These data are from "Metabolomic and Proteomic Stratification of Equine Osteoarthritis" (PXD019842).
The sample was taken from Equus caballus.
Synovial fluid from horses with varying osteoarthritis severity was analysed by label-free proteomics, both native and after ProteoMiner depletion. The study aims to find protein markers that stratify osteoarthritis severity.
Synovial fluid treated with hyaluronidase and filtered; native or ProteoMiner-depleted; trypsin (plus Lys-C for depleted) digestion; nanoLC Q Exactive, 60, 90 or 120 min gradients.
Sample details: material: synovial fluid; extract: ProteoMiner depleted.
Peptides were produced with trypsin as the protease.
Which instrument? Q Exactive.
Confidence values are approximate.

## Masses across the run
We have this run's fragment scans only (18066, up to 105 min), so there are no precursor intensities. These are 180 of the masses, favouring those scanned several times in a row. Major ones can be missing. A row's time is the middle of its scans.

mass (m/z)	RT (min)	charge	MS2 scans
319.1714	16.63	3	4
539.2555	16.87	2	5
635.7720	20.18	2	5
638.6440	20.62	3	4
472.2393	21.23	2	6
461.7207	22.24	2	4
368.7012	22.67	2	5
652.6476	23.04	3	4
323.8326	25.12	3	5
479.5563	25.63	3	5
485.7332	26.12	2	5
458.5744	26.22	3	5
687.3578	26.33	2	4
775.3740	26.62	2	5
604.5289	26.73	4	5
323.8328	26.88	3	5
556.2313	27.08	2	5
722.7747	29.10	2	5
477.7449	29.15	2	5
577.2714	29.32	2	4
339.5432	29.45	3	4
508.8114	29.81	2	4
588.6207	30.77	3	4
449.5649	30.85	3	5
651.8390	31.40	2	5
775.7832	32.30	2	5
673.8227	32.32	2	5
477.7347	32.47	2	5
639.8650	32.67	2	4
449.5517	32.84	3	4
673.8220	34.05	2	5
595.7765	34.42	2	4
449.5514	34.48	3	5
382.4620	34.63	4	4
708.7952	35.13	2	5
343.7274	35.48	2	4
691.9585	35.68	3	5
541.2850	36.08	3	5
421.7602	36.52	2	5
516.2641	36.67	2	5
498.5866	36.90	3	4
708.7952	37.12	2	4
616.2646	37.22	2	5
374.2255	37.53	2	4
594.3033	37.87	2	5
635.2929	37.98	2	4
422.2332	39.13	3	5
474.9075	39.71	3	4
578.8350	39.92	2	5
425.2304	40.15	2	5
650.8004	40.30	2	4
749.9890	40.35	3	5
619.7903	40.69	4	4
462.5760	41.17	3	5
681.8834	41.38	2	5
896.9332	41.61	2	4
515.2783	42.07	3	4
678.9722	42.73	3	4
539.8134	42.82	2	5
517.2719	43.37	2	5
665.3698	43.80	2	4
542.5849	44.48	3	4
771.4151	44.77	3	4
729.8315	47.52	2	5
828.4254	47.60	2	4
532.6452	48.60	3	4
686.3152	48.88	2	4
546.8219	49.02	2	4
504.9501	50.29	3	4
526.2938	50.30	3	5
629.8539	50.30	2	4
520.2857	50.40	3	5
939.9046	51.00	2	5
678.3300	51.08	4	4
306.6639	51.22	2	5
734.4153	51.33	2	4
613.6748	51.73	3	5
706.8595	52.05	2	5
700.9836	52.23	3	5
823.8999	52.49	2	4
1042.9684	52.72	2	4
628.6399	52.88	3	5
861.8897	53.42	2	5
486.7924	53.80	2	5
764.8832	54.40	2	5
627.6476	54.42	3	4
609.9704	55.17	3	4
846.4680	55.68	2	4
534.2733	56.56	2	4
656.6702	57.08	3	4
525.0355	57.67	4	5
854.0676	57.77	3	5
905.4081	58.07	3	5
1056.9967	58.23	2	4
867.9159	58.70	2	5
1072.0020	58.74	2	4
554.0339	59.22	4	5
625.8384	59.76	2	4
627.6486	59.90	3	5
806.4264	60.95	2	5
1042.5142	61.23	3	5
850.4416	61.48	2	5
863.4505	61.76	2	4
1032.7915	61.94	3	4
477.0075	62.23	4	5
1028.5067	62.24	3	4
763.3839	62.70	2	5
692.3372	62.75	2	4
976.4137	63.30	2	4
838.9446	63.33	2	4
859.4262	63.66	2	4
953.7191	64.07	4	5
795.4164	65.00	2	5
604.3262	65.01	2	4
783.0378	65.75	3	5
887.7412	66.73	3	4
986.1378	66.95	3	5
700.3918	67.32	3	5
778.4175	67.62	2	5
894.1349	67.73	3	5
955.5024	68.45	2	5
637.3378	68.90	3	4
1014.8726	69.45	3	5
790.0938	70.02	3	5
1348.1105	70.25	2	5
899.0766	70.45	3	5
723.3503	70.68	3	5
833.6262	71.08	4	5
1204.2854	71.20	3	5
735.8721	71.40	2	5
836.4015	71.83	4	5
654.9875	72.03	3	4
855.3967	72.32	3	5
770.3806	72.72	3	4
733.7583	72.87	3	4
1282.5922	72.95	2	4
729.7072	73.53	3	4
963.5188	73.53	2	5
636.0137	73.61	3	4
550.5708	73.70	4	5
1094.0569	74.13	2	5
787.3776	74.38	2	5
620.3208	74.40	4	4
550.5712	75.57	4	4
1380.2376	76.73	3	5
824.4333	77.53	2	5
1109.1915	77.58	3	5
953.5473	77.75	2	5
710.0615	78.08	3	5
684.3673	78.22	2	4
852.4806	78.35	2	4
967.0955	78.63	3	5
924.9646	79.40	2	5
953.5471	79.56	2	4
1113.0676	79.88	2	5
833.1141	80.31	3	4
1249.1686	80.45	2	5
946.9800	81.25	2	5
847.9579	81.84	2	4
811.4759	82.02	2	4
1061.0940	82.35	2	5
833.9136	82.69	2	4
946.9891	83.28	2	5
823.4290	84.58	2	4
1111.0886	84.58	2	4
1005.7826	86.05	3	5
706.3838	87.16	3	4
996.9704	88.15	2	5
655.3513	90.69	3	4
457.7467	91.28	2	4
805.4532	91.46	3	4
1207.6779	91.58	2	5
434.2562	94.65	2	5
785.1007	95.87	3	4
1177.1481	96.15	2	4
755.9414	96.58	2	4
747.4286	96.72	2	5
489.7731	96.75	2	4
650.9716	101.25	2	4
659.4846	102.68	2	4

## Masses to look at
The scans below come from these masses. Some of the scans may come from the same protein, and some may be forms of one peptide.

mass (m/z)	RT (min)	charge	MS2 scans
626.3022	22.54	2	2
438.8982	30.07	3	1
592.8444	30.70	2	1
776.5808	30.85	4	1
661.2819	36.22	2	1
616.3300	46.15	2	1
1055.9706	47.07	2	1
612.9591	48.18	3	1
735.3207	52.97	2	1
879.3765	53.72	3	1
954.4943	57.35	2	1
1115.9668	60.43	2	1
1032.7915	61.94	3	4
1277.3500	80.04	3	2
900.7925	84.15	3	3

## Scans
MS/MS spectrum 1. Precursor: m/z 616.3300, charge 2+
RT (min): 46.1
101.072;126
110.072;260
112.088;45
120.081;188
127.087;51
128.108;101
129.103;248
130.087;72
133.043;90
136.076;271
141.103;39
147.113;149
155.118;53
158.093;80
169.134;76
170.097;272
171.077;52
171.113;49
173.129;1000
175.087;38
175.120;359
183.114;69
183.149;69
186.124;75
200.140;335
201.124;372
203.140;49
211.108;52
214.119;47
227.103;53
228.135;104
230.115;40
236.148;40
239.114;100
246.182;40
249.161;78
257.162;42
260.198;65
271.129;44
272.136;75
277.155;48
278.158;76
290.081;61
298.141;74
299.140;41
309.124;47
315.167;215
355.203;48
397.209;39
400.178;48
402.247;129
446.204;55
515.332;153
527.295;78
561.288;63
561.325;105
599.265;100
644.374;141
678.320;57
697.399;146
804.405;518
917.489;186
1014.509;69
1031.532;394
Interpreted peaks:
  112.088 imm R-NH3
  133.043 imm C(cam)
  158.093 y1-NH3
  171.113 internal IG
  173.129 a2
  175.120 y1
  183.114 b2-H2O
  186.124 internal VN-CO
  200.140 internal NI-CO
  201.124 b2
  214.119 internal VN
  228.135 internal NI
  257.162 y2-NH3
  290.081 internal C(+57.02)E
  298.141 b3-NH3
  315.167 b3
  402.247 y4
  515.332 y5
  644.374 y6
  804.405 y7
  917.489 y8
  1014.509 y9-NH3
  1031.532 y9
Leading candidate: TVNIC(+57.02)EIGAVR
Chance of being right: 0.99
Could also be: none found
Source protein: Complement component C6 (C6, A0A5F5PZ48)

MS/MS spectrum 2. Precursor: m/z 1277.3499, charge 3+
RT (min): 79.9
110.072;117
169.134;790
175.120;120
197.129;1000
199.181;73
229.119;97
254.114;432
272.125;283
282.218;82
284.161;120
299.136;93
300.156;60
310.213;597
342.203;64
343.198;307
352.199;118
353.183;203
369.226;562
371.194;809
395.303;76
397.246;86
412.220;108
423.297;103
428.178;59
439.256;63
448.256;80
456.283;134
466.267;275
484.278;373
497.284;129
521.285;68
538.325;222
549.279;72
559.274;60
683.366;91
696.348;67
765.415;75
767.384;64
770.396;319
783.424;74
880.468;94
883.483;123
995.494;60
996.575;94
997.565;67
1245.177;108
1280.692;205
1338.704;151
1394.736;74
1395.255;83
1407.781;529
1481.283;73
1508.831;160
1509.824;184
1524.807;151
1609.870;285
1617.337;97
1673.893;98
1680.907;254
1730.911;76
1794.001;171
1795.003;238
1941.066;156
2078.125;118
Interpreted peaks:
  110.072 imm H
  169.134 internal PV-CO
  175.120 y1
  197.129 internal PV
  229.119 internal ID
  254.114 b3-H2O
  272.125 b3
  284.161 internal SPV
  299.136 internal PSN
  300.156 internal IDA
  310.213 internal PVI
  342.203 internal IID
  343.198 a4
  352.199 y3-NH3
  353.183 b4-H2O
  369.226 y3
  371.194 b4
  397.246 internal SPVI
  412.220 internal PSNL
  423.297 internal PVII
  456.283 a5
  466.267 b5-H2O
  484.278 b5
  497.284 y4
  538.325 internal PVIID
  549.279 internal PSNLH
  683.366 y5
  696.348 internal PSNLHF
  765.415 b8-H2O
  770.396 y6
  783.424 b8
  883.483 y7
  996.575 y8
  1245.177 y22²⁺
  1280.692 y23²⁺
  1394.736 y25²⁺
  1407.781 y12
  1508.831 y13
  1509.824 y13 iso1
  1609.870 y14
  1617.337 y30²⁺
  1673.893 y31²⁺
  1680.907 y15
  1794.001 y16
  1795.003 y16 iso1
  1941.066 y17
  2078.125 y18
Leading candidate: SSPVIIDASTAIDAPSNLHFLATTPNSLLISWQPPR
Chance of being right: 0.99
Could also be: none found
Source protein: Fibronectin (FN1, Q28377)

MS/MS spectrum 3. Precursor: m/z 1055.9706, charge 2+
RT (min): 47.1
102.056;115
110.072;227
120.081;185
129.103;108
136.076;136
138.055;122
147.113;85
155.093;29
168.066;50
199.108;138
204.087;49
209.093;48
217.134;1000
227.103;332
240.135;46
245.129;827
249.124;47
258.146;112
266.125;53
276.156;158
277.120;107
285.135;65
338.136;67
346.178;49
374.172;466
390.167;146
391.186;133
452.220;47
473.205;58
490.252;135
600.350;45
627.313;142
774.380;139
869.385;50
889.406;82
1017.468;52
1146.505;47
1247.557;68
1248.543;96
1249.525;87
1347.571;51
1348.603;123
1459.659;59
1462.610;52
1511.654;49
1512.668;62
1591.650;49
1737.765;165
Interpreted peaks:
  102.056 imm E
  110.072 imm H
  120.081 imm F
  129.103 y1-H2O
  136.076 imm Y
  147.113 y1
  199.108 internal EP-CO
  209.093 internal EP-H2O
  217.134 a2
  227.103 internal EP
  245.129 b2
  249.124 internal FE-CO
  258.146 y2-H2O
  276.156 y2
  277.120 internal FE
  285.135 internal FH
  346.178 a3
  374.172 b3
  390.167 internal PEY
  391.186 y3
  490.252 y4
  627.313 y5
  774.380 y6
  869.385 y14²⁺
  889.406 y7
  1017.468 y8
  1146.505 y9
  1247.557 y10
  1348.603 y11
  1737.765 y14
Leading candidate: PFEPEYTTEQDFHVDEK
Chance of being right: 0.99
Could also be: none found
Source protein: Alpha-1-antiproteinase 2 (P38029)

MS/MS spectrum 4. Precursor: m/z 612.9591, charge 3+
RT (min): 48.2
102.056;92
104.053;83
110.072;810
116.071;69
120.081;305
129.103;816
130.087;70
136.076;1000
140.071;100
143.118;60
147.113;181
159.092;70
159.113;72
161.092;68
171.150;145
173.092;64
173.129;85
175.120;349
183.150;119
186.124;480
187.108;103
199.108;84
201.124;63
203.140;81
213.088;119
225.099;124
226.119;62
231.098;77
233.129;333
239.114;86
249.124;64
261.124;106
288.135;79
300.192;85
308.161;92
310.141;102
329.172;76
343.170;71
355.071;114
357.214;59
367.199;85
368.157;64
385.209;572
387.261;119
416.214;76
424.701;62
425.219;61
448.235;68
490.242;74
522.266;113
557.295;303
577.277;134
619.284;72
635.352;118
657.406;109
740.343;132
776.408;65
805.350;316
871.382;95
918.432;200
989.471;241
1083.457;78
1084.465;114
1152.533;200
Interpreted peaks:
  102.056 imm E
  110.072 imm H
  136.076 imm Y
  159.092 imm W
  175.120 y1
  233.129 a2
  261.124 b2
  343.170 b6²⁺
  424.701 b7²⁺
  490.242 y3
  619.284 y4
  805.350 y6
  918.432 y7
  989.471 y8
  1152.533 y9
Leading candidate: PYTVSHYAIGEEWER
Chance of being right: 0.99
Could also be: none found
Source protein: Fibronectin (FN1, Q28377)

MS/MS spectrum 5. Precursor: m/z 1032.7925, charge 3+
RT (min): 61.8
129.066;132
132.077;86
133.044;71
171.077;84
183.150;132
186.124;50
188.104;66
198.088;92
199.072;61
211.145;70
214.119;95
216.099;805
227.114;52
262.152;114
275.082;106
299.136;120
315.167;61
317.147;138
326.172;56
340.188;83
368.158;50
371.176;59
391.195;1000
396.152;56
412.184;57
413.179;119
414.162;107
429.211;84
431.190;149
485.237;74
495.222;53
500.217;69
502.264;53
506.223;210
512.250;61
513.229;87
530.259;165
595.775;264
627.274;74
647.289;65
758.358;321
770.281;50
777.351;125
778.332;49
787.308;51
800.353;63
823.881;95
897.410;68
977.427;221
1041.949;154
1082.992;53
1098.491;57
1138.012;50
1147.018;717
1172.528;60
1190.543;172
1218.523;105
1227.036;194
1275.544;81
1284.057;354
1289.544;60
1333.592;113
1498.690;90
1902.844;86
Interpreted peaks:
  133.044 imm C(cam)
  183.150 internal PI-CO
  186.124 internal NV-CO
  188.104 a2
  198.088 b2-H2O
  199.072 b2-NH3
  211.145 internal PI
  214.119 internal NV
  216.099 b2
  275.082 internal NC(+57.02)
  299.136 b3-H2O
  315.167 internal TNV
  317.147 b3
  326.172 internal PLD
  340.188 internal PIE
  371.176 internal C(+57.02)PI
  391.195 y3
  413.179 b4-H2O
  414.162 b4-NH3
  429.211 internal NTNV
  431.190 b4
  500.217 internal C(+57.02)PIE
  502.264 a5
  506.223 y4
  512.250 b5-H2O
  513.229 b5-NH3
  530.259 b5
  595.775 y10²⁺
  627.274 b6-NH3
  647.289 internal PIEC(+57.02)F
  758.358 y13²⁺
  777.351 y6
  778.332 internal PIEC(+57.02)FM
  787.308 b7-NH3
  823.881 y14²⁺
  897.410 y15²⁺
  977.427 y16²⁺
  1041.949 y17²⁺
  1098.491 y18²⁺
  1138.012 y19-H2O²⁺
  1147.018 y19²⁺
  1172.528 y10-H2O
  1190.543 y10
  1218.523 y20-NH3²⁺
  1227.036 y20²⁺
  1275.544 y21-NH3²⁺
  1284.057 y21²⁺
  1333.592 y22²⁺
  1498.690 y13-NH3
Leading candidate: TNTNVNC(+57.02)PIEC(+57.02)FMPLDVQADRDDSRE
Chance of being right: 0.99
Could also be: none found
Source protein: Fibronectin (FN1, Q28377)

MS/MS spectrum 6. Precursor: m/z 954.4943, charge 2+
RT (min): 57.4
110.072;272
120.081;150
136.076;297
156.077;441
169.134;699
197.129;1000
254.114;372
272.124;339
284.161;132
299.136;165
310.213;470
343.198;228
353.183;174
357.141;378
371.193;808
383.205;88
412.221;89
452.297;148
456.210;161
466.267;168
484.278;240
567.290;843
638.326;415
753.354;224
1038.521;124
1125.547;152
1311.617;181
Against scan 2, this peptide measures about 1922.05 Da lighter. Shared peaks include scan 2's b3, b4 and b5.
Interpreted peaks:
  110.072 imm H
  156.077 y1
  169.134 internal PV-CO
  197.129 internal PV
  254.114 b3-H2O
  272.124 b3
  284.161 internal SPV
  299.136 internal PSN
  310.213 internal PVI
  343.198 a4
  353.183 b4-H2O
  371.193 b4
  383.205 y3
  412.221 internal PSNL
  466.267 b5-H2O
  484.278 b5
  567.290 y5
  638.326 y6
  753.354 y7
  1038.521 y10
  1125.547 y11
  1311.617 y13
Leading candidate: SSPVIIDASTAIDAPSNLH
Chance of being right: 0.99
Could also be: none found
Source protein: Fibronectin (FN1, Q28377)

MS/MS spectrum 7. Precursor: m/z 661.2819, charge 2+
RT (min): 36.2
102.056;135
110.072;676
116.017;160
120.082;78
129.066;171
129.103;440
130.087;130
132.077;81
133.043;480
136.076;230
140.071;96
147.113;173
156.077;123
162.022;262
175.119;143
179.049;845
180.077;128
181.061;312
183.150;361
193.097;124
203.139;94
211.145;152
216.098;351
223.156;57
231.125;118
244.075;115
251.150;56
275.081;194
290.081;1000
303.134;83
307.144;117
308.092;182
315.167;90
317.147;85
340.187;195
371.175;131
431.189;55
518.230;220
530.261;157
Relative to scan 5, the neutral mass is about 1774.81 Da lighter. Shared peaks include scan 5's b2, b3, b4 and b5.
Interpreted peaks:
  102.056 imm E
  133.043 imm C(cam)
  179.049 y1
  216.098 b2
  290.081 y2-H2O
  308.092 y2
  315.167 internal TNV
  317.147 b3
  340.187 internal PIE
  371.175 internal C(+57.02)PI
  431.189 b4
  518.230 y4
  530.261 b5
Leading candidate: TNTNVNC(+57.02)PIEC(+57.02)
Chance of being right: 0.99
Could also be: none found
Source protein: Fibronectin (FN1, Q28377)

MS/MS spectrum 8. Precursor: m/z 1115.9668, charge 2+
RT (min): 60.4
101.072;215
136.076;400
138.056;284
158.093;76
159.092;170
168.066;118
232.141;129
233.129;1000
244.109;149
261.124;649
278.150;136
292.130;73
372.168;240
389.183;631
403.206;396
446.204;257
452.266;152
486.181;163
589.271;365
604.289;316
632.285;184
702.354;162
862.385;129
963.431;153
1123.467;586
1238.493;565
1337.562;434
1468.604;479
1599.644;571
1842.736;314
Interpreted peaks:
  101.072 imm Q
  136.076 imm Y
  158.093 y1-NH3
  159.092 imm W
  232.141 y2
  233.129 a2
  244.109 internal GW
  261.124 b2
  292.130 internal YQ
  372.168 internal QGW
  389.183 b3
  403.206 y4
  446.204 b4
  589.271 y6
  604.289 a5
  632.285 b5
  702.354 y7
  862.385 y8
  963.431 y9
  1123.467 y10
  1238.493 y11
  1337.562 y12
  1468.604 y13
  1599.644 y14
  1842.736 y16
Leading candidate: PYQGWMMVDC(+57.02)TC(+57.02)LGEGNGR
Chance of being right: 0.99
Could also be: none found
Source protein: Fibronectin (FN1, Q28377)

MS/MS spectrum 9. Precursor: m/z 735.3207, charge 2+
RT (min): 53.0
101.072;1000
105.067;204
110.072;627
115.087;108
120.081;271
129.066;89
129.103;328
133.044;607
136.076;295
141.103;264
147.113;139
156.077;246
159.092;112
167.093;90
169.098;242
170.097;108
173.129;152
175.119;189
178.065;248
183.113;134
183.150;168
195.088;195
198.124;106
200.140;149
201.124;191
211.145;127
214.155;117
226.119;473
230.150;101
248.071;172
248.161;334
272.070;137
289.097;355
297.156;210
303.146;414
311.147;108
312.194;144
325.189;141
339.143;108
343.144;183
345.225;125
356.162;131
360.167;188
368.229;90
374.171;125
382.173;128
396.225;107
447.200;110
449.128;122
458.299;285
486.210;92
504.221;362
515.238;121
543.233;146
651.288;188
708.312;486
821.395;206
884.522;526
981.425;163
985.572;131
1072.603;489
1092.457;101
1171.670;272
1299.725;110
Interpreted peaks:
  101.072 imm Q
  110.072 imm H
  120.081 imm F
  133.044 imm C(cam)
  173.129 a2
  183.113 b2-H2O
  201.124 b2
  303.146 y2
  339.143 internal GSGH
  343.144 b3-H2O
  360.167 y3
  447.200 y4
  449.128 internal C(+57.02)QC(+57.02)
  486.210 y5-H2O
  504.221 y5
  651.288 y6
  708.312 y7
  821.395 y8
  981.425 y9
  1092.457 b10-H2O
Leading candidate: LSC(+57.02)QC(+57.02)LGFGSGHF
Chance of being right: 0.99
Could also be: none found
Source protein: Fibronectin (FN1, Q28377)

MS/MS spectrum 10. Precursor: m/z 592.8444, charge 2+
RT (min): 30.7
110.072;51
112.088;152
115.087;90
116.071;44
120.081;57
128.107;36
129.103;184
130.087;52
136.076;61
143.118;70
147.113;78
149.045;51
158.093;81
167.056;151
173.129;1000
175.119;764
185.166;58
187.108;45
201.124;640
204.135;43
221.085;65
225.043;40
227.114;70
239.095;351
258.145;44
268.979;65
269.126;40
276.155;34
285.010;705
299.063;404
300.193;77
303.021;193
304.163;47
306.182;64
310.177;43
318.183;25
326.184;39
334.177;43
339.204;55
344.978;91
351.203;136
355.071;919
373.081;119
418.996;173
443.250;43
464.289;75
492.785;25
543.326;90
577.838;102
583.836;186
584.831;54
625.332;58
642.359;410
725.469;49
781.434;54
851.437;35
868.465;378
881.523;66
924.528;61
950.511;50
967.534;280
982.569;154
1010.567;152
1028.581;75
Interpreted peaks:
  112.088 imm R-NH3
  158.093 y1-NH3
  173.129 a2
  175.119 y1
  187.108 internal VS
  201.124 b2
  300.193 b3
  304.163 y2
  339.204 internal PLQ
  443.250 y7²⁺
  492.785 y8²⁺
  543.326 b5
  583.836 precursor-H2O²⁺
  625.332 y5-NH3
  642.359 y5
  781.434 y6-NH3
  868.465 y7-NH3
  881.523 b8
  967.534 y8-NH3
  982.569 a9
  1010.567 b9
Leading candidate: SLVSRPLQER
Chance of being right: 0.99
Could also be: none found
Source protein: Apolipoprotein E (APOE, F6VBP9)

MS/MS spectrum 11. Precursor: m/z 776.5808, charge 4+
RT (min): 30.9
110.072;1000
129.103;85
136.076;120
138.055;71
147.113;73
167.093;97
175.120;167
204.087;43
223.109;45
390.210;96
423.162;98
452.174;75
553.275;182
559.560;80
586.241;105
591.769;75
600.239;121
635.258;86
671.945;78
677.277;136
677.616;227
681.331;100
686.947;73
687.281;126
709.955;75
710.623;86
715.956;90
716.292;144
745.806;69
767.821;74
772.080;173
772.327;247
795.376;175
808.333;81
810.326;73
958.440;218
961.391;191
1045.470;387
Interpreted peaks:
  110.072 imm H
  136.076 imm Y
  175.120 y1
  390.210 y3
  423.162 b6²⁺
  553.275 y4
  559.560 b15³⁺
  591.769 y9²⁺
  600.239 b10²⁺
  677.277 b12²⁺
  681.331 y5
  686.947 b19³⁺
  687.281 b19³⁺ iso1
  715.956 b20³⁺
  716.292 b20³⁺ iso1
  745.806 b13²⁺
  772.080 precursor-H2O⁴⁺
  772.327 precursor-NH3⁴⁺
  795.376 y6
  808.333 b22³⁺
  810.326 b14²⁺
  958.440 y7
  961.391 b18²⁺
  1045.470 y8
Leading candidate: C(+57.02)DN(-17.03)C(+57.02)RRPGAEPGHEGSTGHSYNQYSQR
Chance of being right: 0.70
Could also be: none found
Source protein: Fibronectin (FN1, Q28377), if the peptide is right

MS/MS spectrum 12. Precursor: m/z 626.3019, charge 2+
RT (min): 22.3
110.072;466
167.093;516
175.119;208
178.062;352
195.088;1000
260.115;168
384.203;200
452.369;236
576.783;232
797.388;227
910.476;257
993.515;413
Interpreted peaks:
  110.072 imm H
  167.093 a2
  175.119 y1
  195.088 b2
  797.388 y6
  910.476 y7
  993.515 y8-CH4SO
Leading candidate: GHM(+15.99)LENHIER
Chance of being right: 0.90
Could also be: none found
Source protein: Inter-alpha-trypsin inhibitor heavy chain H1 (ITIH1, A0A9L0S1S1)

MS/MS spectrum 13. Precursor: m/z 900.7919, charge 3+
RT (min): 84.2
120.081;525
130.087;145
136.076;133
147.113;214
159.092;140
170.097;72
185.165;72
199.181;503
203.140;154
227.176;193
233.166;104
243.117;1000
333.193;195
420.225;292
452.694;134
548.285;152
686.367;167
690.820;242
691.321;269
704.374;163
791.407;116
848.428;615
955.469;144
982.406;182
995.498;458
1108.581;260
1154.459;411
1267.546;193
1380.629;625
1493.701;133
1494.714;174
Interpreted peaks:
  120.081 imm F
  130.087 y1-NH3
  136.076 imm Y
  147.113 y1
  159.092 imm W
  199.181 a2
  227.176 b2
  333.193 y2
  420.225 y3
  548.285 y4
  686.367 b6
  690.820 b12²⁺
  691.321 b12²⁺ iso1
  704.374 y6
  791.407 y7
  848.428 y8
  955.469 b9
  995.498 y9
  1108.581 y10
  1380.629 b12
  1493.701 b13
  1494.714 b13 iso1
Leading candidate: ILGDMRPGDYFDLVLFGSGVQSWK
Chance of being right: 0.99
Could also be: none found
Source protein: Inter-alpha-trypsin inhibitor heavy chain H1 (ITIH1, A0A9L0S1S1)

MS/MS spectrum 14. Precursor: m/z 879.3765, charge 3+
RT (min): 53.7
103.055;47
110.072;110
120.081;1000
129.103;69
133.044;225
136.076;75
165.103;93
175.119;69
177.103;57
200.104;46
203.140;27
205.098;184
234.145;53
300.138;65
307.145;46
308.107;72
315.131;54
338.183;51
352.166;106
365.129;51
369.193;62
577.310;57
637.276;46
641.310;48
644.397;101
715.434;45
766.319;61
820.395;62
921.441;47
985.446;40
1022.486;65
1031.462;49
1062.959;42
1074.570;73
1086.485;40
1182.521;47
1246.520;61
Interpreted peaks:
  110.072 imm H
  120.081 imm F
  133.044 imm C(cam)
  136.076 imm Y
  175.119 y1
  177.103 a2
  205.098 b2
  300.138 internal PMA
  308.107 internal FC(+57.02)
  338.183 y2
  352.166 b3
  365.129 internal GFC(+57.02)
  577.310 y5-CH4SO
  637.276 internal PMAAHE
  641.310 y5
  820.395 y7-CH4SO
  921.441 y8-CH4SO
  985.446 y8
  1022.486 y9-CH4SO
  1062.959 y18²⁺
  1086.485 y9
  1182.521 y10-CH4SO
  1246.520 y10
Leading candidate: FGFC(+57.02)PMAAHEEIC(+57.02)TTNEGVM(+15.99)YR
Chance of being right: 0.90
Could also be: none found
Source protein: Fibronectin (FN1, Q28377)

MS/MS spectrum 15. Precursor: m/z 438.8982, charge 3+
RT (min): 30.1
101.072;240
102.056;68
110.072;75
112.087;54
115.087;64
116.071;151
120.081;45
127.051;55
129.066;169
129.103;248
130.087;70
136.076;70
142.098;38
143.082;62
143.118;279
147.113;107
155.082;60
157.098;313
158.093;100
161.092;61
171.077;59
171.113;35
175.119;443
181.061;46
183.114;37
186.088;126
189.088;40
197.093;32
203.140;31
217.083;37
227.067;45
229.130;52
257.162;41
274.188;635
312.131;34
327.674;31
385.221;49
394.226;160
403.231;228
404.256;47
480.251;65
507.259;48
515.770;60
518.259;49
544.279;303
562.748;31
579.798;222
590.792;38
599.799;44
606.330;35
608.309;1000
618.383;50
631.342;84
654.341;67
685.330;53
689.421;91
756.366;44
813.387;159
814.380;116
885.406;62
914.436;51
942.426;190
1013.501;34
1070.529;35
Interpreted peaks:
  101.072 internal GA-CO
  102.056 imm E
  112.087 imm R-NH3
  129.066 internal GA
  129.103 a2
  157.098 b2
  158.093 y1-NH3
  175.119 y1
  186.088 internal GAG
  257.162 y2-NH3
  274.188 y2
  385.221 y3-H2O
  394.226 y6²⁺
  403.231 y3
  480.251 y8²⁺
  507.259 y9-NH3²⁺
  515.770 y9²⁺
  518.259 y4
  544.279 y10²⁺
  579.798 y11²⁺
  599.799 y12-NH3²⁺
  608.309 y12²⁺
  631.342 y5
  1013.501 y9-NH3
  1070.529 y10-NH3
Leading candidate: VGAGAGDRLDEVR
Chance of being right: 0.99
Could also be: none found
Source protein: Apolipoprotein E (APOE, F6VBP9)

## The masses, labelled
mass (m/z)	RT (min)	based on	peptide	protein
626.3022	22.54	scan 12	GHM(+15.99)LENHIER	ITIH1
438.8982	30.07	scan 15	VGAGAGDRLDEVR	APOE
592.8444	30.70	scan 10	SLVSRPLQER	APOE
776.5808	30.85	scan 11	C(+57.02)DN(-17.03)C(+57.02)RRPGAEPGHEGSTGHSYNQYSQR (uncertain)	FN1, if the peptide is right
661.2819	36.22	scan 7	TNTNVNC(+57.02)PIEC(+57.02)	FN1
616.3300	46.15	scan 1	TVNIC(+57.02)EIGAVR	Complement component C6 (A0A5F5PZ48)
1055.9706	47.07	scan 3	PFEPEYTTEQDFHVDEK	Alpha-1-antiproteinase 2 (P38029)
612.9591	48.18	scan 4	PYTVSHYAIGEEWER	FN1
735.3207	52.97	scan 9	LSC(+57.02)QC(+57.02)LGFGSGHF	FN1
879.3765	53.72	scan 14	FGFC(+57.02)PMAAHEEIC(+57.02)TTNEGVM(+15.99)YR	FN1
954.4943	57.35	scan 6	SSPVIIDASTAIDAPSNLH	FN1
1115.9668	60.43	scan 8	PYQGWMMVDC(+57.02)TC(+57.02)LGEGNGR	FN1
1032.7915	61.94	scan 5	TNTNVNC(+57.02)PIEC(+57.02)FMPLDVQADRDDSRE	FN1
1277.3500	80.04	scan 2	SSPVIIDASTAIDAPSNLHFLATTPNSLLISWQPPR	FN1
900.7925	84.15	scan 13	ILGDMRPGDYFDLVLFGSGVQSWK	ITIH1

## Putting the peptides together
- Scans 2, 4, 5, 6, 7, 8, 9 and 14: 8 peptides of Fibronectin (FN1, Q28377). These scans cover residues 204-222, 458-479, 1983-2018, 2300-2314, 2322-2334 and 2452-2477 of its 2477 residues. Scan 11 may belong here too.
- Scans 10 and 15: 2 peptides of Apolipoprotein E (APOE, F6VBP9). These scans cover residues 208-217 and 232-244 of its 303 residues.
- Scans 12 and 13: 2 peptides of Inter-alpha-trypsin inhibitor heavy chain H1 (ITIH1, A0A9L0S1S1). These scans cover residues 317-340 and 554-563 of its 908 residues.